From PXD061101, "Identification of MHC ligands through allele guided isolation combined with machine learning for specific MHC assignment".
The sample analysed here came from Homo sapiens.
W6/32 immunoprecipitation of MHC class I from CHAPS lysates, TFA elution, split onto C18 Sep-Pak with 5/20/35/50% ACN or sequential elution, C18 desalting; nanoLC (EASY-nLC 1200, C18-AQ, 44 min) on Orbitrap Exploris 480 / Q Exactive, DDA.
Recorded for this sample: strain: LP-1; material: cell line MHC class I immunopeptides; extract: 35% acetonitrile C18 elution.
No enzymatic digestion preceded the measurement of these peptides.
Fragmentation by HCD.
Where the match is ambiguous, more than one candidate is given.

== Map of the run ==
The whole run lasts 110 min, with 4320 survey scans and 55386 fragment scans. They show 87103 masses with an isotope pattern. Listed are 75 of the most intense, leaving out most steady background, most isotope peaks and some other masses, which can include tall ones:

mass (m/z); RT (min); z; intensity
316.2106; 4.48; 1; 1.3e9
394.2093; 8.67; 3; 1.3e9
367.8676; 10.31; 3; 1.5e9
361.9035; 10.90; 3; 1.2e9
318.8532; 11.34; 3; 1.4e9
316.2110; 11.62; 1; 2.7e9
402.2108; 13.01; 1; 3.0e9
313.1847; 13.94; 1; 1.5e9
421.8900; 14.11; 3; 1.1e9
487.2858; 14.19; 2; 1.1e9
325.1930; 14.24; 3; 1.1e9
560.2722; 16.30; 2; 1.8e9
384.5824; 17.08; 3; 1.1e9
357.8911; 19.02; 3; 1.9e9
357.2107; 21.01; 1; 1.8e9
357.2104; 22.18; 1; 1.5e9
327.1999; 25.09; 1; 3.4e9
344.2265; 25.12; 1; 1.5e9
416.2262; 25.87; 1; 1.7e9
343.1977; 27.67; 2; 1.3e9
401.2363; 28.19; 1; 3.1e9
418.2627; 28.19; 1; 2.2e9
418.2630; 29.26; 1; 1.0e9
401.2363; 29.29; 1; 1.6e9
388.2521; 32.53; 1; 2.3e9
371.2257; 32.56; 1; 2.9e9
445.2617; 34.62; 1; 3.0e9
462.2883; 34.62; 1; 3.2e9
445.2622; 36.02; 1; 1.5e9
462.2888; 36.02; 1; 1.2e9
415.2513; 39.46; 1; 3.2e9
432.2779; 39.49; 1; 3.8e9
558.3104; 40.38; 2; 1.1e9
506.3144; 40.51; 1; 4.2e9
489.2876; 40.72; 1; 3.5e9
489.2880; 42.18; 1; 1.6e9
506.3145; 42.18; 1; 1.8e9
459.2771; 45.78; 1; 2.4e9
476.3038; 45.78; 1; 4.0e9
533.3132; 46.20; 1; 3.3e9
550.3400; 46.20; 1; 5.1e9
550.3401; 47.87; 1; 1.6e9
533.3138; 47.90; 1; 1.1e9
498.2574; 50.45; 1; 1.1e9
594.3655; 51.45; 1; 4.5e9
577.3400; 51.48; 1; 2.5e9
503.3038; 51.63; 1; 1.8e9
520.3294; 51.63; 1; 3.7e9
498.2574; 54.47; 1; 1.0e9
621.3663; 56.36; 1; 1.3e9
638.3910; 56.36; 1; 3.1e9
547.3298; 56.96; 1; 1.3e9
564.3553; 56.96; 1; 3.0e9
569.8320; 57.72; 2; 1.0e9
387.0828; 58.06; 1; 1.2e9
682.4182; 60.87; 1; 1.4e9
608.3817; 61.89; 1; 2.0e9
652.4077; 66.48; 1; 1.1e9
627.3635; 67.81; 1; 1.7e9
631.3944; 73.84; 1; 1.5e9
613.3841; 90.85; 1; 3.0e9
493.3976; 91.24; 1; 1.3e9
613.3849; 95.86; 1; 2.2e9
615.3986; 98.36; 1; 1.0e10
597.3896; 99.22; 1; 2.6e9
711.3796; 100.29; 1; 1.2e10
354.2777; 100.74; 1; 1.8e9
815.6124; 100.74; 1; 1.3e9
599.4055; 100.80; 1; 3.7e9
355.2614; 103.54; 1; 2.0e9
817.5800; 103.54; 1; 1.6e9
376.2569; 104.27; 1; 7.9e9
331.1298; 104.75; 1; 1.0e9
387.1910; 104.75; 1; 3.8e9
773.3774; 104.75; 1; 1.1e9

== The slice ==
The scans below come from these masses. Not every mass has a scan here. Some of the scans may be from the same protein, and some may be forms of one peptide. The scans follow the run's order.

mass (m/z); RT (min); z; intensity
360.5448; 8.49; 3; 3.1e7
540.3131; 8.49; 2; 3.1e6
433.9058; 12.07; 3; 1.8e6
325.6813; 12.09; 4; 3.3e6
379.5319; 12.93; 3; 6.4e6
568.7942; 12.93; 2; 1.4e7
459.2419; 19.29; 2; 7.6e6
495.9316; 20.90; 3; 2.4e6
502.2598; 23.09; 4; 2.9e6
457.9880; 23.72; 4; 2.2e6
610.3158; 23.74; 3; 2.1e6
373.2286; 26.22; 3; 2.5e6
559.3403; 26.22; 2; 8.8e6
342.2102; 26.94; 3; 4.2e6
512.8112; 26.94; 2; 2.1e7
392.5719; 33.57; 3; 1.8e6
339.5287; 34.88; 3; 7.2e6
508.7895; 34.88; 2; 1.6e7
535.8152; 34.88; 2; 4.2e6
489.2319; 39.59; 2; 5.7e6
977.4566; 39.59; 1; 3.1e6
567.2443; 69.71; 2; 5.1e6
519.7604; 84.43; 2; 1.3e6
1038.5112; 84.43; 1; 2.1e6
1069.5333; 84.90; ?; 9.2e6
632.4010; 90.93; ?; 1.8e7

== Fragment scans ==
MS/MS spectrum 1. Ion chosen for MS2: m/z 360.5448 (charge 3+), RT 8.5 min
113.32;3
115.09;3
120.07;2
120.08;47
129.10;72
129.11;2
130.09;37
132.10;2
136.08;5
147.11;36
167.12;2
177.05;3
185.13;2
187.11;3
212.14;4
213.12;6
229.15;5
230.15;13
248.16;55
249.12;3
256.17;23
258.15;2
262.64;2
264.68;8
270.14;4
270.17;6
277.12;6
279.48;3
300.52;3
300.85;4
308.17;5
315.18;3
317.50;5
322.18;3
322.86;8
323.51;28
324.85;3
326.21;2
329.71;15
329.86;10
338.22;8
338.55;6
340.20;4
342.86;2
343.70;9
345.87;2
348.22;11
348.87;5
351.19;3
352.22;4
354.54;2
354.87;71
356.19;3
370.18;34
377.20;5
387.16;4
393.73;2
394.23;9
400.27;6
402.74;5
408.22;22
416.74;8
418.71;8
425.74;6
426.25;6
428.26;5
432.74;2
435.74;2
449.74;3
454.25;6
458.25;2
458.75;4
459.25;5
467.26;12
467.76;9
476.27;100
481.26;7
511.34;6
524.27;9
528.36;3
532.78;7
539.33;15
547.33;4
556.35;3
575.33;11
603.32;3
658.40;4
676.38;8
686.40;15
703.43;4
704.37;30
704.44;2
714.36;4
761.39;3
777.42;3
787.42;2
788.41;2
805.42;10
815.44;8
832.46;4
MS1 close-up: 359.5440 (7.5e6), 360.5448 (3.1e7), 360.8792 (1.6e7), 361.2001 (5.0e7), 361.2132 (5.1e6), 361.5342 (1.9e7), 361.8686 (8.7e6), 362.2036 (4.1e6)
Peaks accounted for: 147.11 is y1 +K; 248.16 is y2 +T; 377.20 is y3 +E; 524.27 is y4 +F; 262.64 is y4(2+); 425.74 is y7(2+) +RGI; 476.27 is y8(2+) +T; 230.15 is b2 +KT; 556.35 is b5 +RGI; 703.43 is b6 +F; 352.22 is b6(2+); 832.46 is b7 +E; 416.74 is b7(2+); 467.26 is b8(2+) +T; 129.10 is y1-H2O; 130.09 is y1-NH3; 467.76 is y8-NH3(2+); 212.14 is b2-H2O; 213.12 is b2-NH3; 426.25 is b4-NH3; 539.33 is b5-NH3; 270.17 is b5-NH3(2+); 686.40 is b6-NH3; 343.70 is b6-NH3(2+); 815.44 is b7-NH3; 408.22 is b7-NH3(2+); 458.25 is b8-H2O(2+); 458.75 is b8-NH3(2+); 528.36 is a5; 354.54 is prec-H2O(3+); 354.87 is prec-NH3(3+); 249.12 is internal FE-CO; 258.15 is internal TR; 277.12 is internal FE; 315.18 is internal TRG; 428.26 is internal TRGI; 120.08 is F immonium; 459.25 is b8-NH3(2+) M+1
Peptide call: KTRGIFETK
Probability: 99%
From: Hexokinase-1 (HK1, P19367) (or a close relative)

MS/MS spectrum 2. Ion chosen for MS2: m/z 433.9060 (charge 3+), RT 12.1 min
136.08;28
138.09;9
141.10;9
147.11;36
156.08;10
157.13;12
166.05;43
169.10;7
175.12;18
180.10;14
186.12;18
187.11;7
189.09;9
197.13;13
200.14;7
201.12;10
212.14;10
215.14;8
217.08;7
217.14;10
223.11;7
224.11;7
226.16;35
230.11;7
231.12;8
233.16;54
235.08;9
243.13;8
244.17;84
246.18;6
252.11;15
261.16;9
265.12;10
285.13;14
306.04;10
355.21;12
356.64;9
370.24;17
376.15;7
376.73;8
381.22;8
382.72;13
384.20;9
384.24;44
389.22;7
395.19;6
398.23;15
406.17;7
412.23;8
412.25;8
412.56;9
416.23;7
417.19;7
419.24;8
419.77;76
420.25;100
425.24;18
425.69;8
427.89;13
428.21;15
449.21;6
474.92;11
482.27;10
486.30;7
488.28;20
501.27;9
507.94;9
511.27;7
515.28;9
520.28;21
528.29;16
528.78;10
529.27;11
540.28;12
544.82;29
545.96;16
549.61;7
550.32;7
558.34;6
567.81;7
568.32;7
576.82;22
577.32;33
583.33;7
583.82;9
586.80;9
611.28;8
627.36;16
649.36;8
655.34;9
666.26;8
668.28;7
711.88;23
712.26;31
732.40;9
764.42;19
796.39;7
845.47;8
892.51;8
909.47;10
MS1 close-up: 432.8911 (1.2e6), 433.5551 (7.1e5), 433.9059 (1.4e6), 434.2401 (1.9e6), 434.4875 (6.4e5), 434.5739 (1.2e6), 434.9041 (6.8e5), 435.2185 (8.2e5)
Peaks accounted for: 147.11 is y1 +K; 244.17 is y2 +P; 381.22 is y3 +H; 528.29 is y4 +F; 627.36 is y5 +V; 764.42 is y6 +H; 382.72 is y6(2+); 892.51 is y7 +K; 520.28 is y8(2+) +M[+15.9949]; 576.82 is y9(2+) +L; 261.16 is b2 +FL; 528.78 is b8(2+); 226.16 is y2-H2O; 511.27 is y4-NH3; 488.28 is y8-CH4SO(2+); 544.82 is y9-CH4SO(2+); 655.34 is b5-H2O; 233.16 is a2; 384.20 is internal HVF; 389.22 is internal LM[+15.9949]K; 529.27 is b8(2+) M+1
Peptide call: FLM[+15.9949]KHVFHPK
Probability: 99%
From: DNA-dependent protein kinase catalytic subunit (PRKDC, P78527)

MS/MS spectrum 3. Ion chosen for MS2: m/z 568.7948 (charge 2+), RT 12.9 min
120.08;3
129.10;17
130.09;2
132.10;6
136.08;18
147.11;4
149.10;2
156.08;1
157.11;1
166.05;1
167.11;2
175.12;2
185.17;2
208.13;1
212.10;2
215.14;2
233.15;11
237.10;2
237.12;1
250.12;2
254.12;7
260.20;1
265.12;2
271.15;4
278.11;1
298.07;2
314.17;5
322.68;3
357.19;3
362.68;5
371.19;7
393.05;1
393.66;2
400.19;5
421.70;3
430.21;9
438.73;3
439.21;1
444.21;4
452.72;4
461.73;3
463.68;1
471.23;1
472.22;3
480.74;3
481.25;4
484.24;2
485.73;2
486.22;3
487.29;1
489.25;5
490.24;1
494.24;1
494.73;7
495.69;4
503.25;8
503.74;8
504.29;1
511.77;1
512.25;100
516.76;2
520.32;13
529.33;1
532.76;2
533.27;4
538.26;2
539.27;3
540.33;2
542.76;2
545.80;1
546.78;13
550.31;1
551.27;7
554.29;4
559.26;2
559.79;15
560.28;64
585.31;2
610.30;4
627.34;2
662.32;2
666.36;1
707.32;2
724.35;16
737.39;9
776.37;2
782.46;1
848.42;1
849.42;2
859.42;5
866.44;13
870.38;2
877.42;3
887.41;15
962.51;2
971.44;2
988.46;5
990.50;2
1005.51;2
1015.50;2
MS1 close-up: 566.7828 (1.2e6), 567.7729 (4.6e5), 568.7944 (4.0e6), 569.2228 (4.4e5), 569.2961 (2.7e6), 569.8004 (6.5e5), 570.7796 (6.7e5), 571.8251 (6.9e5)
Peaks accounted for: 132.10 is y1 +L; 233.15 is y2 +T; 666.36 is y5 +RNY; 737.39 is y6 +A; 866.44 is y7 +E; 511.77 is y8(2+) +R; 271.15 is b2 +NR; 400.19 is b3 +E; 471.23 is b4 +A; 627.34 is b5 +R; 314.17 is b5(2+); 371.19 is b6(2+) +N; 452.72 is b7(2+) +Y; 503.25 is b8(2+) +T; 215.14 is y2-H2O; 848.42 is y7-H2O; 1005.51 is y8-NH3; 254.12 is b2-NH3; 610.30 is b5-NH3; 724.35 is b6-NH3; 362.68 is b6-NH3(2+); 887.41 is b7-NH3; 444.21 is b7-NH3(2+); 988.46 is b8-NH3; 494.24 is b8-H2O(2+); 494.73 is b8-NH3(2+); 559.79 is prec-H2O(2+); 560.28 is prec-NH3(2+); 237.12 is internal YT-CO; 250.12 is internal NY-CO; 265.12 is internal YT; 278.11 is internal NY; 136.08 is Y immonium
Peptide call: NREARNYTL
Probability: 99%
From: UPF0711 protein C18orf21 (C18orf21, Q32NC0)

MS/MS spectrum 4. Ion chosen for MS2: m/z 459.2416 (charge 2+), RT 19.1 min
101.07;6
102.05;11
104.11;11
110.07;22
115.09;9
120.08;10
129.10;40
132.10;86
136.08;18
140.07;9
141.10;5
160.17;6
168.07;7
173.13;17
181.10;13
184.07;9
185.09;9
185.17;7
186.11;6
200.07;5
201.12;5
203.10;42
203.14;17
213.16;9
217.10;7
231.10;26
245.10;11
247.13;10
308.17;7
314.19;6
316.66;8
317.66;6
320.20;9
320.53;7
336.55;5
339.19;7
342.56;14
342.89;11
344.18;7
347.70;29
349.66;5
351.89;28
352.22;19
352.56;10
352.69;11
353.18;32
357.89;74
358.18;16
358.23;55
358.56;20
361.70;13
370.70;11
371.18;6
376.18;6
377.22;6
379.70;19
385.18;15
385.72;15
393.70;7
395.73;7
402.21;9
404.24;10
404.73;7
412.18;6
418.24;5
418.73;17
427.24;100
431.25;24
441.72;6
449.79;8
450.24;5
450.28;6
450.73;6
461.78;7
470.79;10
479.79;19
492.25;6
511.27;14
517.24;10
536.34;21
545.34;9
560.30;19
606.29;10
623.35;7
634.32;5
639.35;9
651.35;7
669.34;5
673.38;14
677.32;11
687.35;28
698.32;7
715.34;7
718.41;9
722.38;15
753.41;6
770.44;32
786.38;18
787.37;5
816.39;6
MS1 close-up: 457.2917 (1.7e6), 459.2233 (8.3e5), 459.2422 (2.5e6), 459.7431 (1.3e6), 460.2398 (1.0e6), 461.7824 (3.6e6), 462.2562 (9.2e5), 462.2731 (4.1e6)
Peaks accounted for: 132.10 is y1 +L; 203.14 is y2 +A; 560.30 is y5 +KDN; 673.38 is y6 +I; 770.44 is y7 +P; 385.72 is y7(2+); 245.10 is b2 +M[+15.9949]P; 358.18 is b3 +I; 715.34 is b6 +KDN; 786.38 is b7 +A; 393.70 is b7(2+); 753.41 is y7-NH3; 181.10 is b2-CH4SO; 651.35 is b6-CH4SO; 698.32 is b6-NH3; 349.66 is b6-NH3(2+); 722.38 is b7-CH4SO; 385.18 is b7-NH3(2+); 217.10 is a2; 687.35 is a6; 427.24 is prec-CH4SO(2+); 450.73 is prec-NH3(2+); 639.35 is internal PIKDNA
Peptide call: M[+15.9949]PIKDNAL
Probability: 98%
From: Ligand-dependent nuclear receptor-interacting factor 1 (LRIF1, Q5T3J3)

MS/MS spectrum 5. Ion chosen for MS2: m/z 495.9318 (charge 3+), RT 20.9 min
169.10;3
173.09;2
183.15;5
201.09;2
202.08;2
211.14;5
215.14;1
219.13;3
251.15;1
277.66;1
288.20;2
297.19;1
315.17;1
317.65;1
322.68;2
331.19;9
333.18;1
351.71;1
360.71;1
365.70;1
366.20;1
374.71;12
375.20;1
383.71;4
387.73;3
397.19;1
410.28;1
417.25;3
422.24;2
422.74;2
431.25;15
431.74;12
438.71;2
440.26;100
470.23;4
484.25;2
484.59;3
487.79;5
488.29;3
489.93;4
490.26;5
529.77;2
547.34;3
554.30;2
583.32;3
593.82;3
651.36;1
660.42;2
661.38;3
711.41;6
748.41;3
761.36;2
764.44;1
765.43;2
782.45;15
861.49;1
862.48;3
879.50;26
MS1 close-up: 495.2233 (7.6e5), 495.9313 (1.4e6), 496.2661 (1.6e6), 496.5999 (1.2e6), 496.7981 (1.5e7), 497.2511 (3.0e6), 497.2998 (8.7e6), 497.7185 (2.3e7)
Peaks accounted for: 288.20 is y2 +IR; 417.25 is y3 +E; 554.30 is y4 +H; 277.66 is y4(2+); 529.77 is y8(2+); 593.82 is y9(2+) +K; 201.09 is b2 +EA; 173.09 is a2; 489.93 is prec-H2O(3+); 490.26 is prec-NH3(3+)
Peptide call: EAVKLYNNHEIR
Probability: 90%
From: Heterogeneous nuclear ribonucleoprotein Q (SYNCRIP, O60506)

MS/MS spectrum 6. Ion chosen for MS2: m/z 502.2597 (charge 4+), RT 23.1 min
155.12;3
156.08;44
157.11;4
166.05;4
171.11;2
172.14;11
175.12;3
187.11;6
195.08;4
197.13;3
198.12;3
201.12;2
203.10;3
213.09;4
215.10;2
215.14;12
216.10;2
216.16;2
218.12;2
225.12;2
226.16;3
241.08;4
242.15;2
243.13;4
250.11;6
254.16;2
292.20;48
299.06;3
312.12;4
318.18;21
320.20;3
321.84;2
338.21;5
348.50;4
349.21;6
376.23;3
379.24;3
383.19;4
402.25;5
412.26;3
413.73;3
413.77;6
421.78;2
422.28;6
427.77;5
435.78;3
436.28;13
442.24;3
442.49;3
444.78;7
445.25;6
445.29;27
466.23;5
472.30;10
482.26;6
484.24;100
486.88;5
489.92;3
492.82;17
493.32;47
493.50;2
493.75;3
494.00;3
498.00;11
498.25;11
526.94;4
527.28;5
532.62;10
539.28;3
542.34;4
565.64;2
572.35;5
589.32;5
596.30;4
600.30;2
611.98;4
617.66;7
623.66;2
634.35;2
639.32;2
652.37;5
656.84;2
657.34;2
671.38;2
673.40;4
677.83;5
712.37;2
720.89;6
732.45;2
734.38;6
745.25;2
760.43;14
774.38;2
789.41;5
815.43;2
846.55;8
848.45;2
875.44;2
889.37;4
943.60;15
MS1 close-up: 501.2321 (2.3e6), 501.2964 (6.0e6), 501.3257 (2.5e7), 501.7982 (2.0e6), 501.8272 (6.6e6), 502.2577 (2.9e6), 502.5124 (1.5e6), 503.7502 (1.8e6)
Peaks accounted for: 156.08 is y1 +H; 349.21 is y6(2+); 413.73 is y7(2+) +E; 482.26 is y8(2+) +H; 321.84 is y8(3+); 596.30 is y10(2+) +NN; 677.83 is y11(2+) +Y; 734.38 is y12(2+) +L; 489.92 is y12(3+); 532.62 is y13(3+) +K; 565.64 is y14(3+) +V; 589.32 is y15(3+) +A; 442.24 is y15(4+); 241.08 is b2 +[-17.0265]-QE; 312.12 is b3 +A; 539.28 is b5 +VK; 652.37 is b6 +L; 815.43 is b7 +Y; 526.94 is b13(3+); 617.66 is b16(3+) +SGK; 634.35 is b6-H2O; 213.09 is a2; 498.00 is prec-NH3(4+); 442.49 is y15(4+) M+1; 498.25 is prec-NH3(4+) M+1; 527.28 is b13(3+) M+1
Peptide call: [-17.0265]-QEAVKLYNNHEIRSGKH
Probability: 99%
From: Heterogeneous nuclear ribonucleoprotein Q (SYNCRIP, O60506)

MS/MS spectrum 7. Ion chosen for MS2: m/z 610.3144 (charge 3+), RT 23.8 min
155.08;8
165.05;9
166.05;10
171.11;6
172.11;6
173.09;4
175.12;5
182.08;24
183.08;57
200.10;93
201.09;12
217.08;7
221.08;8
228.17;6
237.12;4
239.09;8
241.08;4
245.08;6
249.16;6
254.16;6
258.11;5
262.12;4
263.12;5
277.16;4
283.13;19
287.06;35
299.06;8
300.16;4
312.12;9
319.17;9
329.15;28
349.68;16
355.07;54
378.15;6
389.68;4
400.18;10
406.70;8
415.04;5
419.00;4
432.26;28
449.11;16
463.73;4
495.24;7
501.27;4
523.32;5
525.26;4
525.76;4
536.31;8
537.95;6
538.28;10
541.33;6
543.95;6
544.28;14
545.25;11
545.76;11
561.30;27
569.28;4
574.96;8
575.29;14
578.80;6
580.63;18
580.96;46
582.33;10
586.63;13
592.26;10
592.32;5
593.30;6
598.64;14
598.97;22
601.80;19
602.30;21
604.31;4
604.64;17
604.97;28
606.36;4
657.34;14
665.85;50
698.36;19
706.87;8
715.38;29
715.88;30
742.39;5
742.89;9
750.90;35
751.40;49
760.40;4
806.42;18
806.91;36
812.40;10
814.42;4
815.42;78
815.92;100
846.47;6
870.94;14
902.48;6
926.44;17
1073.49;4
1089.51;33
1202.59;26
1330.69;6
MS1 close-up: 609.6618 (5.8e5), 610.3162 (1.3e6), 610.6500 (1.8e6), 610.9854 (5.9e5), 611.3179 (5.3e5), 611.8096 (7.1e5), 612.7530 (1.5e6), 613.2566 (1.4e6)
Peaks accounted for: 319.17 is y3 +RSG; 432.26 is y4 +I; 561.30 is y5 +E; 698.36 is y6 +H; 349.68 is y6(2+); 812.40 is y7 +N; 406.70 is y7(2+); 926.44 is y8 +N; 463.73 is y8(2+); 1089.51 is y9 +Y; 545.25 is y9(2+); 1202.59 is y10 +L; 601.80 is y10(2+); 1330.69 is y11 +K; 665.85 is y11(2+); 715.38 is y12(2+) +V; 750.90 is y13(2+) +A; 815.42 is y14(2+) +E; 543.95 is y14(3+); 586.63 is y15(3+) +Q; 200.10 is b2 +AQ; 329.15 is b3 +E; 400.18 is b4 +A; 657.34 is y11-NH3(2+); 706.87 is y12-NH3(2+); 742.39 is y13-NH3(2+); 806.42 is y14-H2O(2+); 806.91 is y14-NH3(2+); 870.94 is y15-NH3(2+); 183.08 is b2-NH3; 312.12 is b3-NH3; 172.11 is a2; 604.31 is prec-H2O(3+); 604.64 is prec-NH3(3+); 171.11 is internal AV; 173.09 is internal EA-CO; 201.09 is internal EA; 228.17 is internal VK; 249.16 is internal LY-CO; 258.11 is internal QE; 277.16 is internal LY; 300.16 is internal EAV; 545.76 is y9(2+) M+1; 602.30 is y10(2+) M+1; 604.97 is prec-NH3(3+) M+1; 715.88 is y12(2+) M+1; 742.89 is y13-NH3(2+) M+1; 751.40 is y13(2+) M+1; 815.92 is y14(2+) M+1
Peptide call: AQEAVKLYNNHEIRSG
Probability: 99%
From: Heterogeneous nuclear ribonucleoprotein Q (SYNCRIP, O60506)

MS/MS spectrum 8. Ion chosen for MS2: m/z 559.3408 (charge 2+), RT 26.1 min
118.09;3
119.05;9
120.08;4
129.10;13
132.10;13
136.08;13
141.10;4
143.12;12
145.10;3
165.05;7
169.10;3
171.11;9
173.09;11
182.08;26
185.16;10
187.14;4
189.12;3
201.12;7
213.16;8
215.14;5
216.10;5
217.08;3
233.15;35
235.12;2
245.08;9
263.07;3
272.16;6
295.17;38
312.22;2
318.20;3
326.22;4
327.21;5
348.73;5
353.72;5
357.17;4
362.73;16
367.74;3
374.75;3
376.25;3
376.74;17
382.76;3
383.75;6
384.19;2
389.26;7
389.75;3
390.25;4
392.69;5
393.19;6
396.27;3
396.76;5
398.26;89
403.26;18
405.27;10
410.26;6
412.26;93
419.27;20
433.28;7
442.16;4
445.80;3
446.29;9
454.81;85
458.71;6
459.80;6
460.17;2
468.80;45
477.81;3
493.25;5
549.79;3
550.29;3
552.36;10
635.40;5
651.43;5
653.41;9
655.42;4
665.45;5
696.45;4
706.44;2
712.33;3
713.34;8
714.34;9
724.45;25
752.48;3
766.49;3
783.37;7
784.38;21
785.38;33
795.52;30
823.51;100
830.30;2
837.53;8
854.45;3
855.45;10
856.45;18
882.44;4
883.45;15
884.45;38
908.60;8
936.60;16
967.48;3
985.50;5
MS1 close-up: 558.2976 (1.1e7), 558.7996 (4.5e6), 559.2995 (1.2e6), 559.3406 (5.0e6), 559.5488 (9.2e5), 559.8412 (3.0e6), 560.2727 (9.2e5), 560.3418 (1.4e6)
Peaks accounted for: 182.08 is y1 +Y; 295.17 is y2 +I; 169.10 is b2 +AP; 552.36 is b5 +RKV; 653.41 is b6 +T; 327.21 is b6(2+); 724.45 is b7 +A; 362.73 is b7(2+); 823.51 is b8 +V; 412.26 is b8(2+); 936.60 is b9 +I; 468.80 is b9(2+); 635.40 is b6-H2O; 318.20 is b6-H2O(2+); 706.44 is b7-H2O; 353.72 is b7-H2O(2+); 403.26 is b8-H2O(2+); 459.80 is b9-H2O(2+); 141.10 is a2; 696.45 is a7; 795.52 is a8; 908.60 is a9; 272.16 is internal VTA; 136.08 is Y immonium
Peptide call: APRKVTAVIY
Probability: 99%
From: Ligand-dependent nuclear receptor-interacting factor 1 (LRIF1, Q5T3J3)

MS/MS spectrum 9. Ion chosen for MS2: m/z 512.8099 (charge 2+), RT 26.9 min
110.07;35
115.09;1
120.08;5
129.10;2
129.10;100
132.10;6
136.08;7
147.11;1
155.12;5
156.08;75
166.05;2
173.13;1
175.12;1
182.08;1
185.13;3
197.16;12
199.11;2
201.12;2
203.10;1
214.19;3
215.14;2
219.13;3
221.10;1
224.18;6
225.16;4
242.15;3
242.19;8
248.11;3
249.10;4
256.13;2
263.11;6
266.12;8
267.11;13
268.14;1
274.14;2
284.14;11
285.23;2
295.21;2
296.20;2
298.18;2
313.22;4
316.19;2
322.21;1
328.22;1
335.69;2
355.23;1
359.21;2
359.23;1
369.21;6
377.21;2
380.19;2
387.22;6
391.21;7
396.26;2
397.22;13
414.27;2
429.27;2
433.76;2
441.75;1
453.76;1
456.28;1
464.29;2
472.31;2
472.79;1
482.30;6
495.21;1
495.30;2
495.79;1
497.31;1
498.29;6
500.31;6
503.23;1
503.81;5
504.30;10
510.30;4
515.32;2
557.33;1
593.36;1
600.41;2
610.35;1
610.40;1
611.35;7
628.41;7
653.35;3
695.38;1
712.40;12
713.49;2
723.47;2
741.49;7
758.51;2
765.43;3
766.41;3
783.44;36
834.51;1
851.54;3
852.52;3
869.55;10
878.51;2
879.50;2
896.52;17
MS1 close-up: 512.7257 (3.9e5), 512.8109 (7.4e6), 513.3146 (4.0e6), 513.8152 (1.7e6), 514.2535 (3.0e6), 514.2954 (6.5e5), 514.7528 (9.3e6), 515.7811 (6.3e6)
Peaks accounted for: 156.08 is y1 +H; 284.14 is y2 +Q; 397.22 is y3 +L; 510.30 is y4 +I; 611.35 is y5 +T; 712.40 is y6 +T; 783.44 is y7 +A; 896.52 is y8 +L; 242.19 is b2 +KL; 313.22 is b3 +A; 414.27 is b4 +T; 515.32 is b5 +T; 741.49 is b7 +IL; 869.55 is b8 +Q; 266.12 is y2-H2O; 267.11 is y2-NH3; 380.19 is y3-NH3; 695.38 is y6-NH3; 765.43 is y7-H2O; 766.41 is y7-NH3; 878.51 is y8-H2O; 879.50 is y8-NH3; 224.18 is b2-H2O; 225.16 is b2-NH3; 295.21 is b3-H2O; 296.20 is b3-NH3; 396.26 is b4-H2O; 497.31 is b5-H2O; 498.29 is b5-NH3; 610.40 is b6-H2O; 723.47 is b7-H2O; 851.54 is b8-H2O; 852.52 is b8-NH3; 214.19 is a2; 285.23 is a3; 713.49 is a7; 503.81 is prec-H2O(2+); 504.30 is prec-NH3(2+); 185.13 is internal LA; 203.10 is internal TT; 215.14 is internal TI; 242.15 is internal LQ; 256.13 is internal ATT-H2O; 274.14 is internal ATT; 298.18 is internal TTI-H2O; 316.19 is internal TTI; 328.22 is internal TIL; 355.23 is internal ILQ; 387.22 is internal LATT; 429.27 is internal TTIL; 456.28 is internal TILQ; 110.07 is H immonium
Peptide call: KLATTILQH
Probability: 99%
From: DNA-dependent protein kinase catalytic subunit (PRKDC, P78527)

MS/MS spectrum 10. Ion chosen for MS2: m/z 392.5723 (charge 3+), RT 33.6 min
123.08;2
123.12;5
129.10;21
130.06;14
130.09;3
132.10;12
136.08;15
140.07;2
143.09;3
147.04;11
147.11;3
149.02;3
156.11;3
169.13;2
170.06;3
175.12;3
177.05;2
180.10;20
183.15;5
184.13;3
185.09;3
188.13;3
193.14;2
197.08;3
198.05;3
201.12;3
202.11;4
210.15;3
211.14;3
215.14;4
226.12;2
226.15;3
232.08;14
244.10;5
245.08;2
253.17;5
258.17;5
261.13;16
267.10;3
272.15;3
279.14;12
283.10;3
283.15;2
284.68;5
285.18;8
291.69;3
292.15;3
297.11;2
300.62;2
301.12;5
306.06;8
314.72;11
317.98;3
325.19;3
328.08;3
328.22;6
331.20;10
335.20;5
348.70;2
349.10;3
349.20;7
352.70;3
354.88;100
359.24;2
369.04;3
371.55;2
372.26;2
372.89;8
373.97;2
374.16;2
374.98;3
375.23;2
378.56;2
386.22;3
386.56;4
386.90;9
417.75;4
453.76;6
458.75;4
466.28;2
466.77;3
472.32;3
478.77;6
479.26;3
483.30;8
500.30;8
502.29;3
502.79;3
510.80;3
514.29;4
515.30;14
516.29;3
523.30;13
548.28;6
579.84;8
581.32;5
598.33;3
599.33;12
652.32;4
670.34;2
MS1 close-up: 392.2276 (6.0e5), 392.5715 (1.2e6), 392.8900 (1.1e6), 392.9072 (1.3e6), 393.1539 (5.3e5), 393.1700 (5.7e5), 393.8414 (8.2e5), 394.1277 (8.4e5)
Peaks accounted for: 132.10 is y1 +L; 359.24 is y3 +RA; 472.32 is y4 +L; 314.72 is y5(2+) +R; 453.76 is y7(2+) +YD; 354.88 is y8(3+) +R; 548.28 is b4; 352.70 is b5(2+) +R; 523.30 is y8-NH3(2+); 253.17 is b2-NH3; 478.77 is b7-NH3(2+); 514.29 is b8-NH3(2+); 386.90 is prec-NH3(3+); 136.08 is Y immonium
Peptide call: LRYDRLRAL
Probability: 98%
From: Beta-1,4 N-acetylgalactosaminyltransferase 1 (B4GALNT1, Q00973)

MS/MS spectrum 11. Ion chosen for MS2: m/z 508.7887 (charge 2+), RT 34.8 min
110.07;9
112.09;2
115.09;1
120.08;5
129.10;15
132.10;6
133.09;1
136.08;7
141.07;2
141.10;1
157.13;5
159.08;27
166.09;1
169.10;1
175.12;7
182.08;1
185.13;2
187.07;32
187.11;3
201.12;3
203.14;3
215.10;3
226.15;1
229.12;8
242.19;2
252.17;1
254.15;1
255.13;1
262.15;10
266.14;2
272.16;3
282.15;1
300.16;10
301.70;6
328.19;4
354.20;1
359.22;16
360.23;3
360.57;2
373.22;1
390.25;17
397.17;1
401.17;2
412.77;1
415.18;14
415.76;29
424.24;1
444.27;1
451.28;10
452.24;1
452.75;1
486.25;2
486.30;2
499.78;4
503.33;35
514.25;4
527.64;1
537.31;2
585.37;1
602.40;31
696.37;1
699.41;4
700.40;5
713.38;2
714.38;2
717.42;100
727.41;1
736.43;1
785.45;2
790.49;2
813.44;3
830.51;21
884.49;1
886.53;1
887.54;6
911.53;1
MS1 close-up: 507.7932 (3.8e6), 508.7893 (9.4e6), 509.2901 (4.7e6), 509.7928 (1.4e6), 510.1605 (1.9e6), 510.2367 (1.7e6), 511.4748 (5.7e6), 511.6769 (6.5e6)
Peaks accounted for: 175.12 is y1 +R; 262.15 is y2 +S; 390.25 is y3 +K; 503.33 is y4 +L; 252.17 is y4(2+); 602.40 is y5 +V; 301.70 is y5(2+); 717.42 is y6 +D; 359.22 is y6(2+); 830.51 is y7 +I; 415.76 is y7(2+); 451.28 is y8(2+) +A; 187.07 is b2 +DA; 300.16 is b3 +I; 415.18 is b4 +D; 514.25 is b5 +V; 373.22 is y3-NH3; 486.30 is y4-NH3; 585.37 is y5-NH3; 699.41 is y6-H2O; 700.40 is y6-NH3; 282.15 is b3-H2O; 397.17 is b4-H2O; 159.08 is a2; 272.16 is a3; 486.25 is a5; 499.78 is prec-H2O(2+); 157.13 is internal AI-CO; 185.13 is internal AI; 187.11 is internal DV-CO; 201.12 is internal ID-CO; 215.10 is internal DV; 229.12 is internal ID; 242.19 is internal LK; 328.19 is internal IDV; 112.09 is R-NH3 immonium
Peptide call: DAIDVLKSR
Probability: 99%
From: DNA-dependent protein kinase catalytic subunit (PRKDC, P78527)

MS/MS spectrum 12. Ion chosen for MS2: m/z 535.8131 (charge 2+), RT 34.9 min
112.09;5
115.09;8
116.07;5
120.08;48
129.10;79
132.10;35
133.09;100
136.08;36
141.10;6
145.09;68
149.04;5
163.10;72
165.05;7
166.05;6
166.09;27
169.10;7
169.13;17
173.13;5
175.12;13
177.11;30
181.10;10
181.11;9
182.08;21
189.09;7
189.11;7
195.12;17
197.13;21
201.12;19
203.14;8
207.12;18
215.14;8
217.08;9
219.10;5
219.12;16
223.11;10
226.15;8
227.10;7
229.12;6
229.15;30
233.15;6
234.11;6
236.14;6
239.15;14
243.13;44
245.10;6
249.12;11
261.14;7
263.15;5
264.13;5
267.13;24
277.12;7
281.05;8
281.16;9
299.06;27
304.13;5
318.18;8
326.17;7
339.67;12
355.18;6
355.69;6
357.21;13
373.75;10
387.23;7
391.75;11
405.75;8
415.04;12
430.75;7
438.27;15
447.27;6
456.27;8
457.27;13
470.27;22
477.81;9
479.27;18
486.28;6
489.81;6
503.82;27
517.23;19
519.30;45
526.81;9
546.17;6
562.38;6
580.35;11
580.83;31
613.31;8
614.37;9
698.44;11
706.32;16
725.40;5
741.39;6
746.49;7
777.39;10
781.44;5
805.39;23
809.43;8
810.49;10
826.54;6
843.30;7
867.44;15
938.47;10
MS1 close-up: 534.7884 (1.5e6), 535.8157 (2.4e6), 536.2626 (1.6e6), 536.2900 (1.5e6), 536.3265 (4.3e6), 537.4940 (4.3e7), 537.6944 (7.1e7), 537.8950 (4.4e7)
Peaks accounted for: 132.10 is y1 +L; 261.14 is y2 +E; 457.27 is y4 +PV; 698.44 is y6 +LK; 826.54 is y7 +K; 245.10 is b2 +M[+15.9949]P; 486.28 is b4 +KL; 614.37 is b5 +K; 810.49 is b7 +PV; 405.75 is b7(2+); 470.27 is b8(2+) +E; 243.13 is y2-H2O; 181.10 is b2-CH4SO; 355.18 is b3-H2O; 746.49 is b7-CH4SO; 503.82 is prec-CH4SO(2+); 526.81 is prec-H2O(2+)
Peptide call: M[+15.9949]PKLKPVEL
Probability: 90%
From: DNA-dependent protein kinase catalytic subunit (PRKDC, P78527)

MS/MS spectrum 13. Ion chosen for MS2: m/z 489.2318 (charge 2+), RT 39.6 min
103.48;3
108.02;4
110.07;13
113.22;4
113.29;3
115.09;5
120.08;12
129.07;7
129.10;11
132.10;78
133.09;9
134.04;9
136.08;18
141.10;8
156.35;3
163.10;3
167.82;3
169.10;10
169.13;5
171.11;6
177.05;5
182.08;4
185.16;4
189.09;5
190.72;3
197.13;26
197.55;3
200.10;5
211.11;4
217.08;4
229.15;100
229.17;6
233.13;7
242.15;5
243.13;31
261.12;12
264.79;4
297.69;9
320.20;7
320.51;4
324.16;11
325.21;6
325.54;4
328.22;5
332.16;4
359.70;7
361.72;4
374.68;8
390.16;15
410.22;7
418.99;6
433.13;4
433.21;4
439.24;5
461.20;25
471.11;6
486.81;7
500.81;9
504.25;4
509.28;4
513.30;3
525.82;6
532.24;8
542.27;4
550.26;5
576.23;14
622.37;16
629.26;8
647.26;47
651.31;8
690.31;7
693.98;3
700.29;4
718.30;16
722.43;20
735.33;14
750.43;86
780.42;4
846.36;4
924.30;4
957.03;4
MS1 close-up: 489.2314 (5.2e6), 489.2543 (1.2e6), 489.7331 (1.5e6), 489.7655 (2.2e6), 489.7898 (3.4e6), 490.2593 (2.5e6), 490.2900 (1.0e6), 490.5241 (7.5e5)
Peaks accounted for: 132.10 is y1 +L; 169.10 is b2 +AP; 332.16 is b3 +Y; 461.20 is b4 +E; 532.24 is b5 +A; 647.26 is b6 +D; 718.30 is b7 +A; 846.36 is b8 +Q; 242.15 is y2-H2O; 243.13 is y2-NH3; 629.26 is b6-H2O; 700.29 is b7-H2O; 141.10 is a2; 433.21 is a4; 690.31 is a7; 390.16 is internal PYE; 576.23 is internal PYEAD; 136.08 is Y immonium
Peptide call: APYEADAQL
Probability: 99%
From: Exonuclease 1 (EXO1, Q9UQ84)

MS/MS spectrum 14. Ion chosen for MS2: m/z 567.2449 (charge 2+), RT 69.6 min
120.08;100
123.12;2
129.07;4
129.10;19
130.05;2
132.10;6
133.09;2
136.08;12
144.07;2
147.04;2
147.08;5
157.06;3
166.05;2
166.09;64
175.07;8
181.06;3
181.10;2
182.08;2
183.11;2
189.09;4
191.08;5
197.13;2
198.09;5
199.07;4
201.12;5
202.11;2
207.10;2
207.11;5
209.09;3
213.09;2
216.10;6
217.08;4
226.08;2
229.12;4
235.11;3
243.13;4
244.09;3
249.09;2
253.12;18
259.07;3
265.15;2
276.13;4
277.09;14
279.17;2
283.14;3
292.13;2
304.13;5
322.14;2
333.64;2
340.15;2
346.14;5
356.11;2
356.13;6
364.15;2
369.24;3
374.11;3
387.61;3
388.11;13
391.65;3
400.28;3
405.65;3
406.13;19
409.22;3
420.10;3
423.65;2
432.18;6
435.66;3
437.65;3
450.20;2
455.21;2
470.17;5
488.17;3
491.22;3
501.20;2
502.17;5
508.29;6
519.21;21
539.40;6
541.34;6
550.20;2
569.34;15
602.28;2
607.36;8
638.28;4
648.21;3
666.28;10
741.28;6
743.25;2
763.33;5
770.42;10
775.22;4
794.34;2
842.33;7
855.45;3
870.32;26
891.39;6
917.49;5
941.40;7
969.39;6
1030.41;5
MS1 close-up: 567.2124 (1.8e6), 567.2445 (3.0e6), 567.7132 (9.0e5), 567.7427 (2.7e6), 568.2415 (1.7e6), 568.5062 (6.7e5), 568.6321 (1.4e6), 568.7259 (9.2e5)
Peaks accounted for: 166.09 is y1 +F; 253.12 is y2 +S; 340.15 is y3 +S; 277.09 is b2 +M[+15.9949]E; 406.13 is b3 +E; 519.21 is b4 +L; 666.28 is b5 +F; 794.34 is b6 +Q; 235.11 is y2-H2O; 322.14 is y3-H2O; 450.20 is y4-H2O; 213.09 is b2-CH4SO; 259.07 is b2-H2O; 388.11 is b3-H2O; 455.21 is b4-CH4SO; 501.20 is b4-H2O; 602.28 is b5-CH4SO; 249.09 is a2; 491.22 is a4; 638.28 is a5; 147.08 is internal SS-CO; 157.06 is internal SS-H2O; 175.07 is internal SS; 198.09 is internal QS-H2O; 216.10 is internal QS; 243.13 is internal EL; 276.13 is internal FQ; 120.08 is F immonium
Peptide call: M[+15.9949]EELFQSSF
Probability: 99%
From: DNA-dependent protein kinase catalytic subunit (PRKDC, P78527)

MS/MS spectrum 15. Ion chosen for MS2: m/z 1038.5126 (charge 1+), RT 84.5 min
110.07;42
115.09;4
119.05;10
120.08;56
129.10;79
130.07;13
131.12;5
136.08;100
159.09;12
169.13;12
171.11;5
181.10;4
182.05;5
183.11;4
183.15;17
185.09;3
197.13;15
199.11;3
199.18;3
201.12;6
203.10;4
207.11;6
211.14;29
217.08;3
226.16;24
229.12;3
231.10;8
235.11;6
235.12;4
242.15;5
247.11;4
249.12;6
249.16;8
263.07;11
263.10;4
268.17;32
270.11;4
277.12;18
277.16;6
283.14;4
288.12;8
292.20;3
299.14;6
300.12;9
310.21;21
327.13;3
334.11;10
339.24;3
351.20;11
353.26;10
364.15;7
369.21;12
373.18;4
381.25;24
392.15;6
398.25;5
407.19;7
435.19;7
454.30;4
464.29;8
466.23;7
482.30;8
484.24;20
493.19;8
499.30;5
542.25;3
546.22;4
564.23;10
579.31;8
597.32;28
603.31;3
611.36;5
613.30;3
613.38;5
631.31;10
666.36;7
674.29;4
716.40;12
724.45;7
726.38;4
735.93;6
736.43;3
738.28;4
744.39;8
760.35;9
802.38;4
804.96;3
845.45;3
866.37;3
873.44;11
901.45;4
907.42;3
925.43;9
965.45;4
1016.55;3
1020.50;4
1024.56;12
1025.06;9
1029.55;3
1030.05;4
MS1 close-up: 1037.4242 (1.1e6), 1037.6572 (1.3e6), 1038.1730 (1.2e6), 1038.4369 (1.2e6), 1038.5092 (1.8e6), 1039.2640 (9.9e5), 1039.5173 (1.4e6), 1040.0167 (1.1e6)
Peaks accounted for: 925.43 is y8; 211.14 is b2 +LP; 310.21 is b3 +V; 381.25 is b4 +A; 482.30 is b5 +T; 597.32 is b6 +D; 744.39 is b7 +F; 873.44 is b8 +E; 277.12 is y2-H2O; 907.42 is y8-H2O; 464.29 is b5-H2O; 579.31 is b6-H2O; 726.38 is b7-H2O; 183.15 is a2; 353.26 is a4; 454.30 is a5; 716.40 is a7; 845.45 is a8; 1020.50 is prec-H2O; 268.17 is internal PVA; 270.11 is internal ATD-H2O; 288.12 is internal ATD; 364.15 is internal TDF; 369.21 is internal PVAT; 392.15 is internal DFE; 435.19 is internal ATDF; 484.24 is internal PVATD; 493.19 is internal TDFE; 631.31 is internal PVATDF; 120.08 is F immonium
Peptide call: LPVATDFEF
Probability: 99%
From: Constitutive coactivator of peroxisome proliferator-activated receptor gamma (FAM120B, Q96EK7)

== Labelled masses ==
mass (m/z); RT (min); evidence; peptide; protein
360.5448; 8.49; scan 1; KTRGIFETK; HK1 (or a close relative)
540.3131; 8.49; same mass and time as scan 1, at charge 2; KTRGIFETK; HK1 (or a close relative)
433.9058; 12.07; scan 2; FLM[+15.9949]KHVFHPK; PRKDC
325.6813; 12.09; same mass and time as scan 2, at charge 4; FLM[+15.9949]KHVFHPK; PRKDC
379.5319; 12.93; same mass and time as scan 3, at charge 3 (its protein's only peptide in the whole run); NREARNYTL; C18orf21 (rests on one peptide)
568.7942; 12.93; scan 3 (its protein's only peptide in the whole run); NREARNYTL; C18orf21 (rests on one peptide)
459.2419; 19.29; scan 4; M[+15.9949]PIKDNAL; LRIF1
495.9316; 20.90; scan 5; EAVKLYNNHEIR; SYNCRIP
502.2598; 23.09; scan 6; [-17.0265]-QEAVKLYNNHEIRSGKH; SYNCRIP
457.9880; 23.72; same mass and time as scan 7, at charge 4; AQEAVKLYNNHEIRSG; SYNCRIP
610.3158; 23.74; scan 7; AQEAVKLYNNHEIRSG; SYNCRIP
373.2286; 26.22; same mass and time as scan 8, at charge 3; APRKVTAVIY; LRIF1
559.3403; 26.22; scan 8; APRKVTAVIY; LRIF1
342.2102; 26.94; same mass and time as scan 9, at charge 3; KLATTILQH; PRKDC
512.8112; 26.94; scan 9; KLATTILQH; PRKDC
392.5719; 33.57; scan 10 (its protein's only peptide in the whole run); LRYDRLRAL; B4GALNT1 (rests on one peptide)
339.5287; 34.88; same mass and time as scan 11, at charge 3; DAIDVLKSR; PRKDC
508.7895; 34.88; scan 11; DAIDVLKSR; PRKDC
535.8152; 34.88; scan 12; M[+15.9949]PKLKPVEL; PRKDC
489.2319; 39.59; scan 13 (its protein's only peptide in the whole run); APYEADAQL; EXO1 (rests on one peptide)
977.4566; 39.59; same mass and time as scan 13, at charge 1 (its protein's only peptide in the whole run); APYEADAQL; EXO1 (rests on one peptide)
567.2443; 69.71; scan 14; M[+15.9949]EELFQSSF; PRKDC
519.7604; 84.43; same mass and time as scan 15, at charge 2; LPVATDFEF; FAM120B
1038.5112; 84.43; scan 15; LPVATDFEF; FAM120B
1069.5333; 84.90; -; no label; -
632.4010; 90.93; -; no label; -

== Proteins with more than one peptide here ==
- Scans 2, 9, 11, 12 and 14: 5 peptides of DNA-dependent protein kinase catalytic subunit (PRKDC, P78527). These scans cover residues 1617-1625, 1774-1782, 1846-1854, 2218-2227 and 2443-2451 of its 4128 residues.
- Scans 4 and 8: 2 peptides of Ligand-dependent nuclear receptor-interacting factor 1 (LRIF1, Q5T3J3). These scans cover residues 350-357 and 488-497 of its 769 residues.
- Scans 5, 6 and 7: 3 peptides of Heterogeneous nuclear ribonucleoprotein Q (SYNCRIP, O60506). These scans cover residues 216-233 of its 623 residues.